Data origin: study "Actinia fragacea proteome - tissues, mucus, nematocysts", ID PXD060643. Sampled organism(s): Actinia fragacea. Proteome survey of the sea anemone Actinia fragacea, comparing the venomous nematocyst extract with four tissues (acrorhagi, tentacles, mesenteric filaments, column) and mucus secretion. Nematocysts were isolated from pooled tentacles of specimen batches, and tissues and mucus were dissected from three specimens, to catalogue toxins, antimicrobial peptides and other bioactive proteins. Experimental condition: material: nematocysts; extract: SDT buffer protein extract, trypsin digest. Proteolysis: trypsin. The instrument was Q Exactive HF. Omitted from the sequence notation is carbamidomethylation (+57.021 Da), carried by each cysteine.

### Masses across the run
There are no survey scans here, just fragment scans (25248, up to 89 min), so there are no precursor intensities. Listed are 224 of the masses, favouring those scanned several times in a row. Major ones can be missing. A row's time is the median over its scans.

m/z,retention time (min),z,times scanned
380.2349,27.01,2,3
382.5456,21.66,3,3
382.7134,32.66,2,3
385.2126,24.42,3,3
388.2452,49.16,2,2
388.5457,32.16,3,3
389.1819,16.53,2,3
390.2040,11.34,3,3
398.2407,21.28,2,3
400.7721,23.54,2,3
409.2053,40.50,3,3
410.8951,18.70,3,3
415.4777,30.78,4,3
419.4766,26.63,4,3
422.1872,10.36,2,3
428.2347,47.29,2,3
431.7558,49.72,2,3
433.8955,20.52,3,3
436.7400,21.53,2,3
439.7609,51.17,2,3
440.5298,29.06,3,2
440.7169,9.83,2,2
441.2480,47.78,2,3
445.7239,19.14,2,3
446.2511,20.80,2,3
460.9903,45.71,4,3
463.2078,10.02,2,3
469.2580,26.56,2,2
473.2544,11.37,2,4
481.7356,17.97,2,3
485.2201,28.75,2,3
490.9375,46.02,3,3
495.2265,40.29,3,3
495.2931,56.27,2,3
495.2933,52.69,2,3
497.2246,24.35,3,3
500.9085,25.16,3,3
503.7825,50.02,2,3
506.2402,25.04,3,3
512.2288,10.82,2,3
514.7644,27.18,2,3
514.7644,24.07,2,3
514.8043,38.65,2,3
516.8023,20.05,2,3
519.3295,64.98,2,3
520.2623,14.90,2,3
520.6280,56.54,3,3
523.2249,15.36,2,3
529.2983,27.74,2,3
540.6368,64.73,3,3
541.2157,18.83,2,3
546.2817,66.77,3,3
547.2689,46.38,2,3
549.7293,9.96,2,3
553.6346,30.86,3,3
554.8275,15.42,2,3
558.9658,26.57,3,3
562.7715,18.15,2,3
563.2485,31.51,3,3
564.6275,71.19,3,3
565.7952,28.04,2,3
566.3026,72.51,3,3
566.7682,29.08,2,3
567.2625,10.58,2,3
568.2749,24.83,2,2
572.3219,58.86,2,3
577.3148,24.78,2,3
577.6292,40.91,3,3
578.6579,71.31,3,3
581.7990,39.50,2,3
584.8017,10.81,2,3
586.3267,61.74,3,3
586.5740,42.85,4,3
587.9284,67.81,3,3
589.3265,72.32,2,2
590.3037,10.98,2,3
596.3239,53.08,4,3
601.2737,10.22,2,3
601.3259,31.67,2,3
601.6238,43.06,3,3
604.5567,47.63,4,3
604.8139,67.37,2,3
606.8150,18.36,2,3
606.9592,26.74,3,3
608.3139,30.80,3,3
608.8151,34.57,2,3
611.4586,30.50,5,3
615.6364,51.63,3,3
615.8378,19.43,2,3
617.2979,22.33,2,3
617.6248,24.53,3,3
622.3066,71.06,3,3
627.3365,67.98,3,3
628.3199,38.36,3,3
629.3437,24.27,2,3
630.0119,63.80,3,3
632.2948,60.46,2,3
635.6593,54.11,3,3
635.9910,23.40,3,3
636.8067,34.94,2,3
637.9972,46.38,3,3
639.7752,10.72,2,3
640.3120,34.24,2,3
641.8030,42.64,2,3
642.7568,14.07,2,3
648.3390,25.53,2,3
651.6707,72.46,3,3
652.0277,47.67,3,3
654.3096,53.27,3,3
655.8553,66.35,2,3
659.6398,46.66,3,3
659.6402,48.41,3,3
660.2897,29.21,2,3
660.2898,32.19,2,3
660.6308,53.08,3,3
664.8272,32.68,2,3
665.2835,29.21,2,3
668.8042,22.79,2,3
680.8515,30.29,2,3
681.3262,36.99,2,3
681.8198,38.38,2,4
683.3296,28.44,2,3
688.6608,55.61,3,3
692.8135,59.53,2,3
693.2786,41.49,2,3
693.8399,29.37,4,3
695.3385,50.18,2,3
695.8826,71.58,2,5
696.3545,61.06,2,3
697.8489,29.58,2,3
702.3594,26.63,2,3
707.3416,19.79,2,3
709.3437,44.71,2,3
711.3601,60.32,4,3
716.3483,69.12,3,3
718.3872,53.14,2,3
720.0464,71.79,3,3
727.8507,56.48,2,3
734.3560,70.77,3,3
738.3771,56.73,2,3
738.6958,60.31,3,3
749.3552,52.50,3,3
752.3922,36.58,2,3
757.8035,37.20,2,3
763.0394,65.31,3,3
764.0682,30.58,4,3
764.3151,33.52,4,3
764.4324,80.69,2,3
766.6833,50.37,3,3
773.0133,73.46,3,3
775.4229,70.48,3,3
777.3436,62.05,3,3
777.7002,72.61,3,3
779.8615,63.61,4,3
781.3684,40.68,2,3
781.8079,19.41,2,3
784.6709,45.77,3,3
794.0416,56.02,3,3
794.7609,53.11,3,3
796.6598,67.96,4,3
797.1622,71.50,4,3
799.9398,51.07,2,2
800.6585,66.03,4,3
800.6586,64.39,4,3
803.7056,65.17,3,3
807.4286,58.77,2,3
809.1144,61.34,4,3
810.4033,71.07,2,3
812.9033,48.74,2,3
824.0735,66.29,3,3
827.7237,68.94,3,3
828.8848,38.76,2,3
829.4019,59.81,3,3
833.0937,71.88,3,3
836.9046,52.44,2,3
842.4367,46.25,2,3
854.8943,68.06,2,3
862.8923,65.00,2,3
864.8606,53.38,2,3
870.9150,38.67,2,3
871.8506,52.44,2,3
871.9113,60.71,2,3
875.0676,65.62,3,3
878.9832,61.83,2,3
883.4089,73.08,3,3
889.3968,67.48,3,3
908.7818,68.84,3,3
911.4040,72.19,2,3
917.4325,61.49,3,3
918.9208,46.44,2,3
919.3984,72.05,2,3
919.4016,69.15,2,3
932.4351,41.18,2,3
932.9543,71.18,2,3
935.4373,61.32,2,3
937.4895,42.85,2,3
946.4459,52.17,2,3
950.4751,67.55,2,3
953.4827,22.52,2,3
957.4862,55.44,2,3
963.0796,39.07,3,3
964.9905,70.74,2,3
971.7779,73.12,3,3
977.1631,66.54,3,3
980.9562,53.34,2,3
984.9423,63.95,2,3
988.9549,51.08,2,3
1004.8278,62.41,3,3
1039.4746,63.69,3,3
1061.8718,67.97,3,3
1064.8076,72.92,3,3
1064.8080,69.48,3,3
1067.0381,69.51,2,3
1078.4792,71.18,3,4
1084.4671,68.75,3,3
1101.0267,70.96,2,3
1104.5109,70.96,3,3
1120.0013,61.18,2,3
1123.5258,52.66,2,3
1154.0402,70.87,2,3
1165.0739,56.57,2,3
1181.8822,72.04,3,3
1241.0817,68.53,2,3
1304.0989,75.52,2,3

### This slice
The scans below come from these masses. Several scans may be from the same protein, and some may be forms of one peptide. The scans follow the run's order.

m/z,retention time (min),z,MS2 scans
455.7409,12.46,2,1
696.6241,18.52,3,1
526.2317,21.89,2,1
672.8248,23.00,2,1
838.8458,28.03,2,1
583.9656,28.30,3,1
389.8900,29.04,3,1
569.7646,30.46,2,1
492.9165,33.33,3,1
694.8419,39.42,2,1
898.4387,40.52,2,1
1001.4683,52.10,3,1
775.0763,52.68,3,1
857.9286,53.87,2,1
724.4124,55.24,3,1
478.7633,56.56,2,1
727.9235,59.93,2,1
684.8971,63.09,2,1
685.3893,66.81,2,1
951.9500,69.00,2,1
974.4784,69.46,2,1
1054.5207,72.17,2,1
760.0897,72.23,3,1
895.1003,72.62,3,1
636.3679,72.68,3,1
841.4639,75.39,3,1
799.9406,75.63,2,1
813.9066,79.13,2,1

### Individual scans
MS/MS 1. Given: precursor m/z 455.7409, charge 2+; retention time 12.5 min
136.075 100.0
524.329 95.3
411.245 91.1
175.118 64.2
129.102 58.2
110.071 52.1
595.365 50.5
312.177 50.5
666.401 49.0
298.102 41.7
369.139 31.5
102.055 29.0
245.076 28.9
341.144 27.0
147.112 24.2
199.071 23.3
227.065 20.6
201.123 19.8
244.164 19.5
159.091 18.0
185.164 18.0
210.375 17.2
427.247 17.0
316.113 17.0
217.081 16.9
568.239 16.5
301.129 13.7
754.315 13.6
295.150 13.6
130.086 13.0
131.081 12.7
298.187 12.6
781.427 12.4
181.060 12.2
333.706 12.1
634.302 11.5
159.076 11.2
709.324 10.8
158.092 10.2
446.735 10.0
Top candidate: EDAALVHR (prob. 0.99)
Marked peaks: 102.06: a1; 110.07: imm. H; 158.09: y1-NH3; 175.12: y1; 217.08: a2; 227.07: b2-H2O; 245.08: b2; 295.15: y2-NH3; 298.10: b3-H2O; 298.19: y5^2; 312.18: y2; 316.11: b3; 333.71: y6^2; 369.14: b4-H2O; 411.25: y3; 446.74: prec-H2O^2; 524.33: y4; 595.37: y5; 666.40: y6; 781.43: y7

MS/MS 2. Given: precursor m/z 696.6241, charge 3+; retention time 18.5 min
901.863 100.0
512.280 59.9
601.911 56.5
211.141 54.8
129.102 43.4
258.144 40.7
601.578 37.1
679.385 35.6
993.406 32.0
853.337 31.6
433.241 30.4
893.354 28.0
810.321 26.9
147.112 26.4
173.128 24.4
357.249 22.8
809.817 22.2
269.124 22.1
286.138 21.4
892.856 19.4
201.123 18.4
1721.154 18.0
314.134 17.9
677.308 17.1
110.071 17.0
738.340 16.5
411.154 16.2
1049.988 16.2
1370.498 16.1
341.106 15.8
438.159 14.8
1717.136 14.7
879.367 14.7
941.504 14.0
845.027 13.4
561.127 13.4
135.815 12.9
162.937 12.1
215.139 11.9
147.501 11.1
Top candidate: DGIPSETEEHNSDEDTNAK (prob. 0.90)
Marked peaks: 110.07: imm. H; 129.10: y1-H2O; 147.11: y1; 201.12: y2-NH3; 211.14: int(IP); 258.14: a3; 286.14: b3; 314.13: int(PSE); 433.24: y4; 601.58: y16^3; 601.91: y16^3 isotope; 677.31: y6; 809.82: y14^2; 810.32: y14^2 isotope; 853.34: y15^2; 879.37: y8; 892.86: y16-H2O^2; 893.35: y16-NH3^2; 901.86: y16^2; 993.41: y9

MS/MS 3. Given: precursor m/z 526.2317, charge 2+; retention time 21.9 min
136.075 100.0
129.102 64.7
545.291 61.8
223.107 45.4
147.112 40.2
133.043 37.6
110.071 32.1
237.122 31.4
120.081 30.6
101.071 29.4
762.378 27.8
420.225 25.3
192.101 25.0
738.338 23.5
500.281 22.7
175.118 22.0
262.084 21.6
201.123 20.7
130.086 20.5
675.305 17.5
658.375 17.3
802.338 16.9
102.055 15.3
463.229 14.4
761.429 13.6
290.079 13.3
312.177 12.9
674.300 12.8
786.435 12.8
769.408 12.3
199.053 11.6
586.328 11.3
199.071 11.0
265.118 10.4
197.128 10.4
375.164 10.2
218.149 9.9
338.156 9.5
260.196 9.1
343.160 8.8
Top candidate: CEDNICIK (prob. 0.99)
Marked peaks: 102.06: imm. E; 129.10: y1-H2O; 130.09: y1-NH3; 133.04: a1; 147.11: y1; 260.20: y2; 262.08: a2; 290.08: b2; 343.16: int(DNI); 420.23: y3; 762.38: y6

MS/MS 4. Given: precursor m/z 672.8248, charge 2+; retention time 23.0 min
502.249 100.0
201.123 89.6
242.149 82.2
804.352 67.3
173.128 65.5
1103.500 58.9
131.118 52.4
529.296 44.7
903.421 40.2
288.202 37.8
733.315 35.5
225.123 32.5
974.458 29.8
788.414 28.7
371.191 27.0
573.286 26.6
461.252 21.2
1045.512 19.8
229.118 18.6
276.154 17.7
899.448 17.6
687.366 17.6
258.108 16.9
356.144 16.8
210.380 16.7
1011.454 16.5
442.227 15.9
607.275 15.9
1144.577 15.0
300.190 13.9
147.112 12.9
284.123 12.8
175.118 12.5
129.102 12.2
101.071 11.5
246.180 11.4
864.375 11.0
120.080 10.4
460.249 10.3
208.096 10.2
Top candidate: LQEAVACAPEEK (prob. 0.99)
Marked peaks: 101.07: imm. Q; 129.10: y1-H2O; 147.11: y1; 225.12: b2-NH3; 242.15: b2; 258.11: int(QE); 276.15: y2; 356.14: int(PEE); 371.19: b3; 442.23: b4; 502.25: y4; 573.29: y5; 607.28: y11-H2O^2; 733.32: y6; 804.35: y7; 903.42: y8; 974.46: y9; 1103.50: y10

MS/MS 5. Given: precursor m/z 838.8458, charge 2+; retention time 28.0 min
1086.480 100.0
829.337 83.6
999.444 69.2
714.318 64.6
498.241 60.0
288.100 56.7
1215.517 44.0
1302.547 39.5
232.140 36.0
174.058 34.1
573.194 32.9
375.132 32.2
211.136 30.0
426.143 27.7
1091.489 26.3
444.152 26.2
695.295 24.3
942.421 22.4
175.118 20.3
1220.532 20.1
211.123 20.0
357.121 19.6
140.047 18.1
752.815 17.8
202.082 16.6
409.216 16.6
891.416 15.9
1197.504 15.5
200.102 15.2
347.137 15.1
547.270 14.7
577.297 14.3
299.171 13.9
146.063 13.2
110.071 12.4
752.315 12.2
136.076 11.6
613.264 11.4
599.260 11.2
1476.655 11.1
Top candidate: (ac)-MNSSESGIDTDHEGR (prob. 0.99)
Marked peaks: 110.07: imm. H; 146.06: a1; 174.06: b1; 175.12: y1; 202.08: int(NS); 232.14: y2; 288.10: b2; 347.14: a3; 357.12: b3-H2O; 375.13: b3; 444.15: b4-H2O; 498.24: y4; 573.19: b5-H2O; 599.26: y11-H2O^2; 613.26: y5; 695.30: y13^2; 714.32: y6; 752.32: y14^2; 752.82: y14^2 isotope; 829.34: y7; 942.42: y8; 999.44: y9; 1086.48: y10; 1197.50: y11-H2O; 1215.52: y11; 1302.55: y12

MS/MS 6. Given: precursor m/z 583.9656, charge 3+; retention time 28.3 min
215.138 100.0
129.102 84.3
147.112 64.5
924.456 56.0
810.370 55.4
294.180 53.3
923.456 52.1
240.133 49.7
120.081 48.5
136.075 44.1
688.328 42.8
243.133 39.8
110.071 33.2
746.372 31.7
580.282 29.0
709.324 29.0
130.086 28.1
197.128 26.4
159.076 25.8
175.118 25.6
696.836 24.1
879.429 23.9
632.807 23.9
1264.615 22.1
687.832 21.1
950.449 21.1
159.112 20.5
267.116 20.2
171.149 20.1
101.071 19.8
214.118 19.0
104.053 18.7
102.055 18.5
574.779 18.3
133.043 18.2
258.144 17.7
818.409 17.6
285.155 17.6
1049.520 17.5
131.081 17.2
Top candidate: ASVVQSQVDKNSPDFK isolated at M+1 (prob. 0.99)
Marked peaks: 101.07: imm. Q; 120.08: imm. F; 129.10: y1-H2O; 130.09: y1-NH3; 131.08: a2; 147.11: y1; 159.08: b2; 240.13: b3-H2O; 258.14: b3; 294.18: y2; 580.28: y10-H2O^2; 632.81: y11^2; 687.83: y12-H2O^2; 688.33: y12-NH3^2; 696.84: y12^2; 746.37: y13^2; 818.41: y7-NH3; 950.45: y8; 1049.52: y9; 1264.62: y11

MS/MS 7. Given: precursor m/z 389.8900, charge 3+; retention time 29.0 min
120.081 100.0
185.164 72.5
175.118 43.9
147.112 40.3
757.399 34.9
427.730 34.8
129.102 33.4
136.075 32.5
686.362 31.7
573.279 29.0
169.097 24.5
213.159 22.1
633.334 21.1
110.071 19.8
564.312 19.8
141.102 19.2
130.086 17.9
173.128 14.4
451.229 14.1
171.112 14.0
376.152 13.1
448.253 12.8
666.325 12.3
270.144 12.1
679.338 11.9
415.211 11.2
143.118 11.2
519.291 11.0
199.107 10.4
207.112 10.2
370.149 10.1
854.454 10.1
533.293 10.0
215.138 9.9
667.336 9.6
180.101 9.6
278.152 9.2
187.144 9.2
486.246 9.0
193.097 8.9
Top candidate: no reliable match

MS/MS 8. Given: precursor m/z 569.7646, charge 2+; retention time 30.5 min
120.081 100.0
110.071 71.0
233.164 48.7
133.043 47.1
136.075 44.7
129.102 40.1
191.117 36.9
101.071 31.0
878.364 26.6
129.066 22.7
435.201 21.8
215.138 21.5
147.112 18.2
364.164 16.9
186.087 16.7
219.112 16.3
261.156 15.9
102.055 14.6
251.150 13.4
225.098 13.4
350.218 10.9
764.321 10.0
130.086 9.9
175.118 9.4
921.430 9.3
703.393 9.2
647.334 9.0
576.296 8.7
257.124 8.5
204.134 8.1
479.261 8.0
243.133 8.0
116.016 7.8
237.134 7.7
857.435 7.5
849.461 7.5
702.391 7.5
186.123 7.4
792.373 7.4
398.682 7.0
Top candidate: LFNDDVACGK (prob. 0.99)
Marked peaks: 120.08: imm. F; 129.10: y1-H2O; 130.09: y1-NH3; 133.04: imm. C(cam); 147.11: y1; 186.12: y2-H2O; 204.13: y2; 233.16: a2; 261.16: b2; 364.16: y3; 435.20: y4; 764.32: y7; 878.36: y8

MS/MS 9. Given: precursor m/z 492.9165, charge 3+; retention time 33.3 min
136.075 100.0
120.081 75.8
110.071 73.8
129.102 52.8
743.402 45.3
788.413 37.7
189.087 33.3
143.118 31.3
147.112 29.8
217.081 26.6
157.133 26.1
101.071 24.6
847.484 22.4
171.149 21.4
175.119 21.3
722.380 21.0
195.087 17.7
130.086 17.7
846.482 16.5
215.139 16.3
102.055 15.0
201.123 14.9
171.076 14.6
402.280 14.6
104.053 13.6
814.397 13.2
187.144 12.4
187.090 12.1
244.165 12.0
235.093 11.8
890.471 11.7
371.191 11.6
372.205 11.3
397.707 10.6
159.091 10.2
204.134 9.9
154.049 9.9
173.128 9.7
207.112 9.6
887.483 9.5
Top candidate: SELEQFPEDVRK (prob. 0.90)
Marked peaks: 101.07: imm. Q; 102.06: imm. E; 120.08: imm. F; 129.10: y1-H2O; 130.09: y1-NH3; 147.11: y1; 189.09: a2; 217.08: b2; 371.19: int(LEQ); 372.21: y6^2; 402.28: y3; 743.40: y6; 890.47: y7

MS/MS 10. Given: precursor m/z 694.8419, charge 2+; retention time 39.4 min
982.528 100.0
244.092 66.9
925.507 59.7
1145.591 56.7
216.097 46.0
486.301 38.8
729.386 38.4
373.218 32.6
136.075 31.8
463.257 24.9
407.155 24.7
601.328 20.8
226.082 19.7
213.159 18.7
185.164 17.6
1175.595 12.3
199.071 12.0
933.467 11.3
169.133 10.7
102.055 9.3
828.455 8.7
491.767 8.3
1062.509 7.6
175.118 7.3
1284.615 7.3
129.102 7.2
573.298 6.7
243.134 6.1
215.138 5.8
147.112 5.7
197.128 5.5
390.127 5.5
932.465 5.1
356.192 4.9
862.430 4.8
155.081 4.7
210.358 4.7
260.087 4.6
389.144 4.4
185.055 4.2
Top candidate: NEYGPVQDLPTR (prob. 0.99)
Marked peaks: 102.06: imm. E; 136.08: imm. Y; 155.08: int(GP); 169.13: int(PV-CO); 175.12: y1; 197.13: int(PV); 216.10: a2; 226.08: b2-H2O; 244.09: b2; 356.19: y3-NH3; 373.22: y3; 389.14: b3-H2O; 390.13: b3-NH3; 407.16: b3; 463.26: y8^2; 486.30: y4; 491.77: y9^2; 573.30: y10^2; 601.33: y5; 729.39: y6; 828.46: y7; 925.51: y8; 982.53: y9; 1145.59: y10

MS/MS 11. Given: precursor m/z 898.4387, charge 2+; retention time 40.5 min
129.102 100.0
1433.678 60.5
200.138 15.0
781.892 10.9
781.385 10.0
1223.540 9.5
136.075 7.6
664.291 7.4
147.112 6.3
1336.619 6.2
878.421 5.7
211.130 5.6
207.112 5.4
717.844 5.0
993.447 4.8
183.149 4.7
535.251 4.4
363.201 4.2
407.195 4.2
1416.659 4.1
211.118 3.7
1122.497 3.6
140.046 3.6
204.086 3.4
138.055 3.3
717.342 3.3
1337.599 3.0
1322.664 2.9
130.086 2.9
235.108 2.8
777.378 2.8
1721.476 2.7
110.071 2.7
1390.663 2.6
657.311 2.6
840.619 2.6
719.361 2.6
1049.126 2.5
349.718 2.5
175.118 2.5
Top candidate: YAKPLTEDTIEQMEK (prob. 0.99)
Marked peaks: 129.10: y1-H2O; 130.09: y1-NH3; 136.08: imm. Y; 147.11: y1; 200.14: int(AK); 207.11: a2; 235.11: b2; 363.20: b3; 407.20: y3; 535.25: y4; 664.29: y5; 717.34: y12^2; 717.84: y12^2 isotope; 777.38: y6; 781.39: y13^2; 781.89: y13^2 isotope; 878.42: y7; 993.45: y8; 1122.50: y9; 1223.54: y10; 1336.62: y11; 1416.66: y12-NH3; 1433.68: y12

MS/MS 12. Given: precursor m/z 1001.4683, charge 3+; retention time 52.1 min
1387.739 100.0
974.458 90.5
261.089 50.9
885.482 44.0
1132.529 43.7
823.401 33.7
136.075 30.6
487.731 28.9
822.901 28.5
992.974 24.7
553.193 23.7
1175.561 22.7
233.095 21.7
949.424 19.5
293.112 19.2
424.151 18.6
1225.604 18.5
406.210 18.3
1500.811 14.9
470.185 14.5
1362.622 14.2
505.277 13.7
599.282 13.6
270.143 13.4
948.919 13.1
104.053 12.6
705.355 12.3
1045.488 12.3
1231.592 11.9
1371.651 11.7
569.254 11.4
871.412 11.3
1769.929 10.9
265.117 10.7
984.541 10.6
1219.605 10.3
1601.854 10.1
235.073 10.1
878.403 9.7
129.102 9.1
Top candidate: MEYEVSANERPVTTYVSAPGDAEVMQK isolated at M+1 (prob. 0.85)
Marked peaks: 104.05: imm. M; 129.10: y1-H2O; 136.08: imm. Y; 233.10: a2; 261.09: b2; 265.12: int(TY); 293.11: int(EY); 406.21: y3; 424.15: b3; 470.19: int(PGDAE); 487.73: y9^2; 505.28: y4; 553.19: b4; 569.25: int(PGDAEV); 705.36: y6; 974.46: y9; 1045.49: y10; 1132.53: y11; 1175.56: y22^2; 1231.59: y12

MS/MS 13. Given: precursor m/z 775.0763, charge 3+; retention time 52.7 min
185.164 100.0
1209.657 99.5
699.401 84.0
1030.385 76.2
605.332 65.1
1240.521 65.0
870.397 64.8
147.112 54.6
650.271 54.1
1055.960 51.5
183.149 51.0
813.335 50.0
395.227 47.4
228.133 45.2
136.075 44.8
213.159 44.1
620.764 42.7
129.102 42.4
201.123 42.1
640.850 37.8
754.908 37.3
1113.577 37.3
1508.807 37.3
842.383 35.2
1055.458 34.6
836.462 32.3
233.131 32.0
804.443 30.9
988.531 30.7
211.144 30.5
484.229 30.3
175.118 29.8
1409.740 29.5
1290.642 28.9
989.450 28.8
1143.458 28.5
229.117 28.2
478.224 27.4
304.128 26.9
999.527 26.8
Top candidate: INNCTLVVEAPIYHPVEQVK (prob. 0.99)
Marked peaks: 129.10: y1-H2O; 136.08: imm. Y; 147.11: y1; 228.13: b2; 605.33: y10^2; 640.85: y11^2; 699.40: y6; 754.91: y13^2; 804.44: y14^2; 836.46: y7; 999.53: y8; 1209.66: y10; 1409.74: y12; 1508.81: y13

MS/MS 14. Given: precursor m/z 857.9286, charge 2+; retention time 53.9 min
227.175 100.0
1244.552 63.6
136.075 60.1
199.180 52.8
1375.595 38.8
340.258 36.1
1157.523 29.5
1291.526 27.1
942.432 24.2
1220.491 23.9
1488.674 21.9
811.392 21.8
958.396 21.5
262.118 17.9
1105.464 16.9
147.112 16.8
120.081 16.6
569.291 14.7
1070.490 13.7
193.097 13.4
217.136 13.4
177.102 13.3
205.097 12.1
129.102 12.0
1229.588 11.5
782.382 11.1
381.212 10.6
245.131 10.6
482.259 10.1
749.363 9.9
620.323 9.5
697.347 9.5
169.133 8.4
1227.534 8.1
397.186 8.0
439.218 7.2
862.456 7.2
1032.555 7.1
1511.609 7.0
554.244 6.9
Top candidate: ILLMSSQMNQSTSFK (prob. 0.99)
Marked peaks: 120.08: imm. F; 129.10: y1-H2O; 147.11: y1; 199.18: a2; 217.14: int(LM-CO); 227.18: b2; 245.13: int(LM); 340.26: b3; 381.21: y3; 482.26: y4; 569.29: y5; 697.35: y6; 811.39: y7; 942.43: y8; 1070.49: y9; 1157.52: y10; 1227.53: y11-NH3; 1244.55: y11; 1375.60: y12; 1488.67: y13
Another precursor seems to contribute: GFGYADFTSSEDYEK [z=2] - 205.10: b2; 262.12: b3; 439.22: y3; 554.24: y4; 958.40: y8; 1105.46: y9; 1220.49: y10; 1291.53: y11; 1511.61: y13

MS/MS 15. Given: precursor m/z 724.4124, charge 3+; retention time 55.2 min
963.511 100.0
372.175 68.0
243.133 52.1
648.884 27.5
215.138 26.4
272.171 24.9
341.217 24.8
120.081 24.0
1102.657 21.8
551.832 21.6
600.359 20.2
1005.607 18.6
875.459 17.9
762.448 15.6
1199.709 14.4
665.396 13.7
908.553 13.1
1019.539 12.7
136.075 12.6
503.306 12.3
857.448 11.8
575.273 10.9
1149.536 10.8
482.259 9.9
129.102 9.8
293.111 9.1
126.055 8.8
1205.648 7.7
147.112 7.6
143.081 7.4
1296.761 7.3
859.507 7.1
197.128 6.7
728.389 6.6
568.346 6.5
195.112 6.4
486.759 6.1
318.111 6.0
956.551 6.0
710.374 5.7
Top candidate: no reliable match

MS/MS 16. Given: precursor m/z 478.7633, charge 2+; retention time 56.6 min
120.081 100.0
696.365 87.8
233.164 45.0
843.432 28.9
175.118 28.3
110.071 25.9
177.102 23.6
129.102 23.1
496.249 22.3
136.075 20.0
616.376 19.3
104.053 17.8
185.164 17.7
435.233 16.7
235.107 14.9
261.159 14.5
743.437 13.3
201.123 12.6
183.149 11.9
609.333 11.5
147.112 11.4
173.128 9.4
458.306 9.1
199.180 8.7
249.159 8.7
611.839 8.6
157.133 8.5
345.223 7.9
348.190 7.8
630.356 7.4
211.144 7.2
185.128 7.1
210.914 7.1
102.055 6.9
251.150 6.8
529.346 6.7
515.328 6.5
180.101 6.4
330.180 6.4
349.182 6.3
Top candidate: IFSIFSSR (prob. 0.95)
Marked peaks: 120.08: imm. F; 173.13: int(SI-CO); 175.12: y1; 201.12: int(SI); 233.16: a2; 235.11: int(FS); 261.16: b2; 330.18: b3-H2O; 348.19: b3; 349.18: y3; 496.25: y4; 609.33: y5; 696.37: y6; 843.43: y7

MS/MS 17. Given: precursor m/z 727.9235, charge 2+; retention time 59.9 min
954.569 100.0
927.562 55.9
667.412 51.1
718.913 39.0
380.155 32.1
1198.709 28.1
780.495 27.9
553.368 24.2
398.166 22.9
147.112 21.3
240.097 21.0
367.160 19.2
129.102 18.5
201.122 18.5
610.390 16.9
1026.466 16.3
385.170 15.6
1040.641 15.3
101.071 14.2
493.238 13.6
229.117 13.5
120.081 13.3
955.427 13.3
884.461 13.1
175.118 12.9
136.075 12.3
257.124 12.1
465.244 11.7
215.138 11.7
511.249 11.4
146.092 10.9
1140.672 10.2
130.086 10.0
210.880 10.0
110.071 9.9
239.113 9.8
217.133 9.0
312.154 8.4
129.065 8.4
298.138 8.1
Top candidate: QQGTIFLGGPPLVK (prob. 0.99)
Marked peaks: 101.07: a1; 120.08: imm. F; 129.10: y1-H2O; 130.09: y1-NH3; 147.11: y1; 215.14: int(TI); 239.11: b2-H2O; 240.10: b2-NH3; 257.12: b2; 398.17: b4-NH3; 511.25: b5-NH3; 553.37: y5; 610.39: y6; 667.41: y7; 718.91: prec-H2O^2; 780.50: y8; 884.46: b9-H2O; 927.56: y9; 1040.64: y10; 1198.71: y12

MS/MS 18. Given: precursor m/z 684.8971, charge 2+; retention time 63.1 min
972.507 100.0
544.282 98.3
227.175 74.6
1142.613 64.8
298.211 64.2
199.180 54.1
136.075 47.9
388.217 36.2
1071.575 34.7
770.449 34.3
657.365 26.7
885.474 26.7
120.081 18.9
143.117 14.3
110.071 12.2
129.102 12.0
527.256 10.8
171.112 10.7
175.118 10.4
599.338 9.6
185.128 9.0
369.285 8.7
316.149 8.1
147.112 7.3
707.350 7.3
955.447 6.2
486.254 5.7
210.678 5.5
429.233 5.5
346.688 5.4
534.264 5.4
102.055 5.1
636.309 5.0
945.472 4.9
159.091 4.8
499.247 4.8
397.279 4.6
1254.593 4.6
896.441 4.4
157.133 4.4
Top candidate: ILAVSDLLPNGTR (prob. 0.99)
Marked peaks: 143.12: int(AV-CO); 157.13: int(LA-CO); 171.11: int(AV); 175.12: y1; 185.13: int(LA); 199.18: a2; 227.18: b2; 298.21: b3; 316.15: int(SDL); 369.29: a4; 397.28: b4; 429.23: int(SDLL); 527.26: y5-NH3; 544.28: y5; 599.34: b6; 657.37: y6; 770.45: y7; 885.47: y8; 972.51: y9; 1071.58: y10; 1142.61: y11

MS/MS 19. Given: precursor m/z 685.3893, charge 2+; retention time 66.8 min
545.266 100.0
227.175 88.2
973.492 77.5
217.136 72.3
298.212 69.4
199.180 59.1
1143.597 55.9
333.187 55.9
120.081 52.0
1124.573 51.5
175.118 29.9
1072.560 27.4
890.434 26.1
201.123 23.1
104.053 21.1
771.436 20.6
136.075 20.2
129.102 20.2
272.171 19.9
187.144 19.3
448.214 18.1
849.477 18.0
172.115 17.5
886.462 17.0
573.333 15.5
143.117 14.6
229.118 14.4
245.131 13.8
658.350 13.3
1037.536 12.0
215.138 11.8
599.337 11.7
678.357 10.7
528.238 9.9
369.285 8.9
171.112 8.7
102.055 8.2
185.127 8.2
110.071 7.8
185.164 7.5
Compared with scan 18, this peptide measures about 0.98 Da heavier. Shared peaks include scan 18's b2, b3, b6 and y1. Moved by the same mass: scan 18's y5 to 545.27, y6 to 658.35, y7 to 771.44, y8 to 886.46, y9 to 973.49.
Top candidate: ILAVSDLLPN(deam)GTR (prob. 0.98)
Marked peaks: 143.12: int(AV-CO); 171.11: int(AV); 175.12: y1; 185.13: int(LA); 199.18: a2; 201.12: int(DL-CO); 227.18: b2; 229.12: int(DL); 298.21: b3; 333.19: y3; 448.21: y4; 528.24: y5-NH3; 545.27: y5; 599.34: b6; 658.35: y6; 771.44: y7; 886.46: y8; 973.49: y9; 1072.56: y10; 1143.60: y11

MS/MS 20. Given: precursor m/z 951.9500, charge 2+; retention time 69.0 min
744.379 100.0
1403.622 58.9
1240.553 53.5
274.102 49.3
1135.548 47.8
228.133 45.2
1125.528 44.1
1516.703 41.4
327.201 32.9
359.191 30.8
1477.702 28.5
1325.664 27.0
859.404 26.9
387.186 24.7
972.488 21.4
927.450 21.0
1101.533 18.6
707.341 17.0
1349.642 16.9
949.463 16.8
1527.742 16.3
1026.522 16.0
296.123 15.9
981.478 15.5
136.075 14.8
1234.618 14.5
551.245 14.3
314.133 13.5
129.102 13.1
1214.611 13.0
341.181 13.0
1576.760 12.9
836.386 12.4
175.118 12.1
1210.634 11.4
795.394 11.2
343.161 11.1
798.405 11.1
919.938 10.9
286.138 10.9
Top candidate: TDGILYDGSWTEYVQR (prob. 0.99)
Marked peaks: 136.08: imm. Y; 175.12: y1; 274.10: b3; 286.14: int(DGI); 359.19: a4; 387.19: b4; 795.39: y6; 981.48: y7; 1125.53: y9; 1240.55: y10; 1403.62: y11; 1516.70: y12

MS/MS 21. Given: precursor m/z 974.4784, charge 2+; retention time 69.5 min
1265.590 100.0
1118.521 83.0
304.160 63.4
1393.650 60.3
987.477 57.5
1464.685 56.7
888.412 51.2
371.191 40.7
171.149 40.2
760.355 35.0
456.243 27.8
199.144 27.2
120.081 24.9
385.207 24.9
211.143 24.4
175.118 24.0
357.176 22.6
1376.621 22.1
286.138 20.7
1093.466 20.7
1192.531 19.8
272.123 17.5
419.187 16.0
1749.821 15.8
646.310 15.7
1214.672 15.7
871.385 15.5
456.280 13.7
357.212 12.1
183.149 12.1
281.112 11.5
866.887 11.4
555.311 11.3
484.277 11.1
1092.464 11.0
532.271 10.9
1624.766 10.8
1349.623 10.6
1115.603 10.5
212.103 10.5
Top candidate: VVGDLAQFMVQNNLDER (prob. 0.90)
Marked peaks: 120.08: imm. F; 171.15: a2; 175.12: y1; 199.14: b2; 272.12: int(VGD); 286.14: int(GDL); 304.16: y2; 357.18: int(GDLA); 371.19: b4; 385.21: int(VGDL); 419.19: y3; 456.28: a5; 484.28: b5; 532.27: y4; 555.31: b6; 646.31: y5; 760.36: y6; 871.39: y7-NH3; 888.41: y7; 987.48: y8; 1118.52: y9; 1265.59: y10; 1376.62: y11-NH3; 1393.65: y11; 1464.69: y12; 1749.82: y15

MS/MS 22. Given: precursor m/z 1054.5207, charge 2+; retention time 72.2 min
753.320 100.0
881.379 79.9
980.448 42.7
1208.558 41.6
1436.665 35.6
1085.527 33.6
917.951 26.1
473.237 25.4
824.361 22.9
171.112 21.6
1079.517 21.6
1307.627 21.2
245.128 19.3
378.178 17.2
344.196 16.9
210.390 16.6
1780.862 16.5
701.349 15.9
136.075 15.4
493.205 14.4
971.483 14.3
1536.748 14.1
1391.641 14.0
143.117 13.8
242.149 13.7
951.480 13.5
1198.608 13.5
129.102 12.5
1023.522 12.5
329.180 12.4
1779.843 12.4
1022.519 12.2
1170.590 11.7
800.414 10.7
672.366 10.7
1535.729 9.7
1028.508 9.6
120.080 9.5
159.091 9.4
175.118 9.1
Top candidate: GIASPFVEVEVVGAPYDCAK (prob. 0.99)
Marked peaks: 120.08: imm. F; 129.10: y1-H2O; 136.08: imm. Y; 143.12: a2; 171.11: b2; 242.15: b3; 245.13: int(PF); 329.18: b4; 344.20: int(PFV); 378.18: y3; 473.24: int(PFVE); 493.21: y4; 672.37: b7; 701.35: int(PFVEVE); 753.32: y6; 824.36: y7; 881.38: y8; 980.45: y9; 1079.52: y10; 1208.56: y11; 1307.63: y12; 1436.67: y13; 1535.73: y14; 1779.84: y16
Another precursor seems to contribute: YLDEDTIYHLQPSGSFVIGGPQGDAGLTGR [z=3] - 175.12: y1; 971.48: y10; 1028.51: y11; 1085.53: y12; 1198.61: y13; 1391.64: b11

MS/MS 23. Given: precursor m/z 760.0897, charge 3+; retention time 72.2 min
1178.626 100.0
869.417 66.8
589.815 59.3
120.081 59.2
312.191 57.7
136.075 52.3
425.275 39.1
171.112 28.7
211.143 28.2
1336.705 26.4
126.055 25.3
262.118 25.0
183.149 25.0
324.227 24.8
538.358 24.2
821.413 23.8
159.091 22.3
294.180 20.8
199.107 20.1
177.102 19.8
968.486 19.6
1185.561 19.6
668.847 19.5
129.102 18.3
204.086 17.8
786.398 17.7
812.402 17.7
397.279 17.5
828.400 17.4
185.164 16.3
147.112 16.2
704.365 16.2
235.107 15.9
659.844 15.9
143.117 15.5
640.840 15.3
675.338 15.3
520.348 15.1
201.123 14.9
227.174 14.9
Top candidate: TPLLLVAYAGTPLVGHTDNLGR (prob. 0.99)
Marked peaks: 136.08: imm. Y; 171.11: a2; 183.15: int(PL-CO); 199.11: b2; 211.14: int(PL); 227.17: int(LL); 235.11: int(AY); 294.18: b3-H2O; 312.19: b3; 324.23: int(PLL); 397.28: a4; 425.28: b4; 520.35: b5-H2O; 538.36: b5; 589.82: y11^2; 659.84: y13-H2O^2; 668.85: y13^2; 675.34: y6; 704.37: y14^2; 812.40: y7; 821.41: y16^2; 869.42: y8; 968.49: y9; 1178.63: y11; 1336.71: y13

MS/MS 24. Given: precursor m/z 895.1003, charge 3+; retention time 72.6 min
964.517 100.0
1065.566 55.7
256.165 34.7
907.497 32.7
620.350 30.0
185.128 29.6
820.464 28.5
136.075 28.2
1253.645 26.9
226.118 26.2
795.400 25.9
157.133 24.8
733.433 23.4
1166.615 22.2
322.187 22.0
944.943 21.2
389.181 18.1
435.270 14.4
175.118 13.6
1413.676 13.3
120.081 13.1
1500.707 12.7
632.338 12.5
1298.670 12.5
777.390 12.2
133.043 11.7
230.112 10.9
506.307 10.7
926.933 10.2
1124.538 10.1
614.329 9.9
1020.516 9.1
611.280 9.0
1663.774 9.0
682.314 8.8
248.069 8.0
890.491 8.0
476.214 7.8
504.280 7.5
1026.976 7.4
Top candidate: AIAFTQYPQYSCSTTGSSINAIFR (prob. 0.99)
Marked peaks: 120.08: imm. F; 133.04: imm. C(cam); 136.08: imm. Y; 157.13: a2; 175.12: y1; 185.13: b2; 226.12: int(PQ); 230.11: int(TQ); 248.07: int(SC); 256.17: b3; 322.19: y2; 389.18: int(QYP); 435.27: y3; 476.21: int(PQYS); 504.28: b5; 506.31: y4; 614.33: b6-H2O; 620.35: y5; 632.34: b6; 733.43: y6; 777.39: b7-H2O; 795.40: b7; 820.46: y7; 907.50: y8; 944.94: y17^2; 964.52: y9; 1020.52: b9; 1065.57: y10; 1166.62: y11; 1253.65: y12; 1413.68: y13; 1500.71: y14; 1663.77: y15

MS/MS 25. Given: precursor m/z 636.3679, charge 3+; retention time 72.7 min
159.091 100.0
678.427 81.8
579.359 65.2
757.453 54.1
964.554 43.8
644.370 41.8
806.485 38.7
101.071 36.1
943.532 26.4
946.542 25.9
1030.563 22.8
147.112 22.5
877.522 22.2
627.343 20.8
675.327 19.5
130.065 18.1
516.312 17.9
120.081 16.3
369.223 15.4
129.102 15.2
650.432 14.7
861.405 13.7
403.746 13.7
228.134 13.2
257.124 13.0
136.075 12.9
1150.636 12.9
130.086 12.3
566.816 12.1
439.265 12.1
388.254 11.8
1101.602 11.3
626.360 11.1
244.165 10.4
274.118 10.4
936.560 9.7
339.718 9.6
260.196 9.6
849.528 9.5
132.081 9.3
Top candidate: (ac)-AVRPLVQASWLQQQLK (prob. 0.99)
Marked peaks: 101.07: imm. Q; 129.10: y1-H2O; 130.09: y1-NH3; 147.11: y1; 159.09: imm. W; 228.13: int(VQ); 257.12: int(QQ); 260.20: y2; 274.12: int(SW); 339.72: b6^2; 369.22: b3; 388.25: y3; 403.75: b7^2; 439.27: b8^2; 516.31: y4; 566.82: b10-H2O^2; 579.36: b5; 627.34: y5-NH3; 644.37: y5; 650.43: a6; 678.43: b6; 757.45: y6; 806.49: b7; 849.53: a8; 877.52: b8; 936.56: a9; 943.53: y7; 946.54: b9-H2O; 964.55: b9; 1030.56: y8; 1101.60: y9; 1150.64: b10

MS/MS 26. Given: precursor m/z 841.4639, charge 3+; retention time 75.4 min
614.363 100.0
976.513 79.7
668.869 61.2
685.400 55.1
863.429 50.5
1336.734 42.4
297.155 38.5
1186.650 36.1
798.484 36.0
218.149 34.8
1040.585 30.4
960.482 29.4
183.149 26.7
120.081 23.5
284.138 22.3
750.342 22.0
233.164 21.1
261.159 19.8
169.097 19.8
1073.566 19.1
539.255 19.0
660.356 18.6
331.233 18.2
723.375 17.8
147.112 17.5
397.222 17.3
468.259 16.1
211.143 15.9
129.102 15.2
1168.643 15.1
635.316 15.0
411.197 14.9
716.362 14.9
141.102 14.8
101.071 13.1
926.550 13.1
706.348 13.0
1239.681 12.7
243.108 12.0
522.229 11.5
Top candidate: LFMDKDLIPLPAQNQLAPWIAK (prob. 0.99)
Marked peaks: 101.07: imm. Q; 120.08: imm. F; 129.10: y1-H2O; 141.10: int(PA-CO); 147.11: y1; 169.10: int(PA); 183.15: int(IP-CO); 211.14: int(IP); 218.15: y2; 233.16: a2; 243.11: int(QN); 261.16: b2; 284.14: int(PW); 297.16: int(PAQ); 331.23: y3; 397.22: int(PWI); 411.20: int(PAQN); 468.26: int(LAPW); 539.26: int(PAQNQ); 614.36: y5; 635.32: b5; 660.36: y12-NH3^2; 668.87: y12^2; 685.40: y6; 750.34: b6; 798.48: y7; 863.43: b7; 926.55: y8; 976.51: b8; 1040.59: y9; 1073.57: b9; 1168.64: y10; 1186.65: b10; 1239.68: y11; 1336.73: y12

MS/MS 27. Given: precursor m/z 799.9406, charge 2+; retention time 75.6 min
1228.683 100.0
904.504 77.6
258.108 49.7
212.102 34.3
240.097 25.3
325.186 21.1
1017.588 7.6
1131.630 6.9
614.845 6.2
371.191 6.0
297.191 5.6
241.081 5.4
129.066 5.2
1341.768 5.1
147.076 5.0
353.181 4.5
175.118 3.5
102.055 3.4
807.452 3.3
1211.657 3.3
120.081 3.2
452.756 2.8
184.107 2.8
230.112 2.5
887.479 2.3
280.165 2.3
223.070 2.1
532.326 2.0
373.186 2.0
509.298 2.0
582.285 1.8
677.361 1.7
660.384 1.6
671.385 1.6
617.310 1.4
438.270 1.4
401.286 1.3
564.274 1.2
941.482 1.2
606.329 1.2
Top candidate: EQIPNIPFQMLLR (prob. 0.99)
Marked peaks: 102.06: a1; 120.08: imm. F; 175.12: y1; 184.11: int(PN-CO); 212.10: int(PN); 230.11: a2; 240.10: b2-H2O; 241.08: b2-NH3; 258.11: b2; 325.19: int(IPN); 353.18: b3-H2O; 371.19: b3; 373.19: int(PFQ); 401.29: y3; 438.27: int(IPNI); 452.76: y7^2; 509.30: y8^2; 532.33: y4; 564.27: b5-H2O; 582.29: b5; 606.33: y10-NH3^2; 614.85: y10^2; 617.31: int(PFQML); 660.38: y5; 671.39: y11^2; 677.36: b6-H2O; 807.45: y6; 887.48: y7-NH3; 904.50: y7; 1017.59: y8; 1131.63: y9; 1211.66: y10-NH3; 1228.68: y10; 1341.77: y11

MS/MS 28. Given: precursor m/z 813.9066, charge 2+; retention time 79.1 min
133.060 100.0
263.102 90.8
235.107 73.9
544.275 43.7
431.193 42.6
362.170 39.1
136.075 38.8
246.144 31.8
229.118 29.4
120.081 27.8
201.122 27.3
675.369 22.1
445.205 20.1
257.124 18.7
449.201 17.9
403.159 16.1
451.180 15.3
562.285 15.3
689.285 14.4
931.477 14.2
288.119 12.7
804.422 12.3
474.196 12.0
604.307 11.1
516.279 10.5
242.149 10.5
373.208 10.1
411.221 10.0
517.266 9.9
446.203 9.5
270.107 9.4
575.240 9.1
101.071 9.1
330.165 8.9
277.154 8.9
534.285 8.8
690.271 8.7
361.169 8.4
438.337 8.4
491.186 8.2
Top candidate: DFVSLLQQYATDLN (prob. 0.99)
Marked peaks: 101.07: imm. Q; 120.08: imm. F; 133.06: y1; 136.08: imm. Y; 201.12: int(SL); 229.12: y2-NH3; 235.11: a2; 242.15: int(LQ); 246.14: y2; 257.12: int(QQ); 263.10: b2; 270.11: int(ATD-H2O); 288.12: int(ATD); 330.17: int(TDL); 361.17: y3; 362.17: b3; 431.19: b4-H2O; 449.20: b4; 451.18: int(YATD); 544.28: b5-H2O; 562.29: b5; 675.37: b6; 931.48: b8

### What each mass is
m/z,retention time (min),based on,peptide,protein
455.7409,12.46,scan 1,EDAALVHR,Pyrroline-5-carboxylate reductase (A0A6P8IUV2)
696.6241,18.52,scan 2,DGIPSETEEHNSDEDTNAK,Pyridoxal-dependent decarboxylase domain-containing protein 2 (A0A6P8ILH5)
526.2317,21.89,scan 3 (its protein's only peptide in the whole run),CEDNICIK,Adhesive plaque matrix protein 2-like (A0A6P8IG08) (rests on one peptide)
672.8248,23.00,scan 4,LQEAVACAPEEK,Phosphoinositide phospholipase C (A0A6P8HYY3)
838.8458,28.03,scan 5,(ac)-MNSSESGIDTDHEGR,Phosphoinositide 3-kinase adapter protein 1-like (A0A6P8HI31)
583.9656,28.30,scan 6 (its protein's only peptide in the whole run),ASVVQSQVDKNSPDFK isolated at M+1,methylcrotonoyl-CoA carboxylase (A0A6P8H3F4) (rests on one peptide)
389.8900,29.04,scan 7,not assigned,-
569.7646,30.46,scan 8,LFNDDVACGK,Pyridoxal-dependent decarboxylase domain-containing protein 2 (A0A6P8ILH5)
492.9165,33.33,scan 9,SELEQFPEDVRK,Ferrochelatase (A0A6P8IUY9)
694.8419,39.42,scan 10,NEYGPVQDLPTR,Pyruvate carboxylase (A0A6P8IKJ8)
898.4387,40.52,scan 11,YAKPLTEDTIEQMEK,Ferrochelatase (A0A6P8IUY9)
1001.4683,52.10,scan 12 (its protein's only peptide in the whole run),MEYEVSANERPVTTYVSAPGDAEVMQK isolated at M+1,RILP-like protein 1 (A0A6P8HM50) (rests on one peptide)
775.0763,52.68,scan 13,INNCTLVVEAPIYHPVEQVK,Phosphoinositide 3-kinase adapter protein 1-like (A0A6P8HI31)
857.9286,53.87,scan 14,ILLMSSQMNQSTSFK,Uncharacterized protein LOC116305990 isoform X1 (A0A6P8IWU0)
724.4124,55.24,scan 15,not assigned,-
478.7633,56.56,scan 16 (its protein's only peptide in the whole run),IFSIFSSR,RILP-like protein 1 (A0A6P8HM50) (rests on one peptide)
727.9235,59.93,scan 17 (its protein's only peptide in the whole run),QQGTIFLGGPPLVK,methylcrotonoyl-CoA carboxylase (A0A6P8H3F4) (rests on one peptide)
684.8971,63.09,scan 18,ILAVSDLLPNGTR,Pyruvate carboxylase (A0A6P8IKJ8)
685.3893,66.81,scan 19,ILAVSDLLPN(deam)GTR,Pyruvate carboxylase (A0A6P8IKJ8)
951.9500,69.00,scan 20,TDGILYDGSWTEYVQR,3-mercaptopyruvate sulfurtransferase-like (A0A6P8HFY5)
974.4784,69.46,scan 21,VVGDLAQFMVQNNLDER,Pyruvate carboxylase (A0A6P8IKJ8)
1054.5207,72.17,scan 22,GIASPFVEVEVVGAPYDCAK,Phosphoinositide phospholipase C (A0A6P8HYY3)
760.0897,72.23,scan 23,TPLLLVAYAGTPLVGHTDNLGR,Pyridoxal-dependent decarboxylase domain-containing protein 2 (A0A6P8ILH5)
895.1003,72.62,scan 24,AIAFTQYPQYSCSTTGSSINAIFR,Ferrochelatase (A0A6P8IUY9)
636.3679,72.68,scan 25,(ac)-AVRPLVQASWLQQQLK,3-mercaptopyruvate sulfurtransferase-like (A0A6P8HFY5)
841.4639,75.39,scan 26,LFMDKDLIPLPAQNQLAPWIAK,Ferrochelatase (A0A6P8IUY9)
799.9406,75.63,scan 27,EQIPNIPFQMLLR,Pyruvate carboxylase (A0A6P8IKJ8)
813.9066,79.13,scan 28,DFVSLLQQYATDLN,Uncharacterized protein LOC116305990 isoform X1 (A0A6P8IWU0)

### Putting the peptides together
- Scans 2, 8 and 23: 3 peptides of Pyridoxal-dependent decarboxylase domain-containing protein 2 (LOC116302377, A0A6P8ILH5, Actinia tenebrosa). These scans cover residues 53-71 and 242-273 of its 754 residues.
- Scans 4 and 22: 2 peptides of Phosphoinositide phospholipase C (LOC116296605, A0A6P8HYY3, Actinia tenebrosa). These scans cover residues 922-933 and 1098-1117 of its 1298 residues.
- Scans 5 and 13: 2 peptides of Phosphoinositide 3-kinase adapter protein 1-like (LOC116289435, A0A6P8HI31, Actinia tenebrosa). These scans cover residues 1-15 and 70-89 of its 394 residues.
- Scans 6 and 17: 2 peptides of methylcrotonoyl-CoA carboxylase (LOC116288257, A0A6P8H3F4, Actinia tenebrosa). These scans cover residues 30-45 and 237-250 of its 565 residues.
- Scans 9, 11, 24 and 26: 4 peptides of Ferrochelatase (LOC116304400, A0A6P8IUY9, Actinia tenebrosa). These scans cover residues 76-97, 149-163, 169-192 and 227-238 of its 410 residues.
- Scans 10, 18, 19, 21 and 27: 4 peptides of Pyruvate carboxylase (LOC116302224, A0A6P8IKJ8, Actinia tenebrosa). These scans cover residues 647-659, 928-944, 1041-1052 and 1078-1090 of its 1197 residues.
- Scans 12 and 16: 2 peptides of RILP-like protein 1 (LOC116290751, A0A6P8HM50, Actinia tenebrosa). These scans cover residues 117-143 and 366-373 of its 378 residues.
- Scans 14 and 28: 2 peptides of Uncharacterized protein LOC116305990 isoform X1 (LOC116305990, A0A6P8IWU0, Actinia tenebrosa). These scans cover residues 166-180 and 301-314 of its 314 residues.
- Scans 20 and 25: 2 peptides of 3-mercaptopyruvate sulfurtransferase-like (LOC116288800, A0A6P8HFY5, Actinia tenebrosa). These scans cover residues 2-17 and 268-283 of its 294 residues.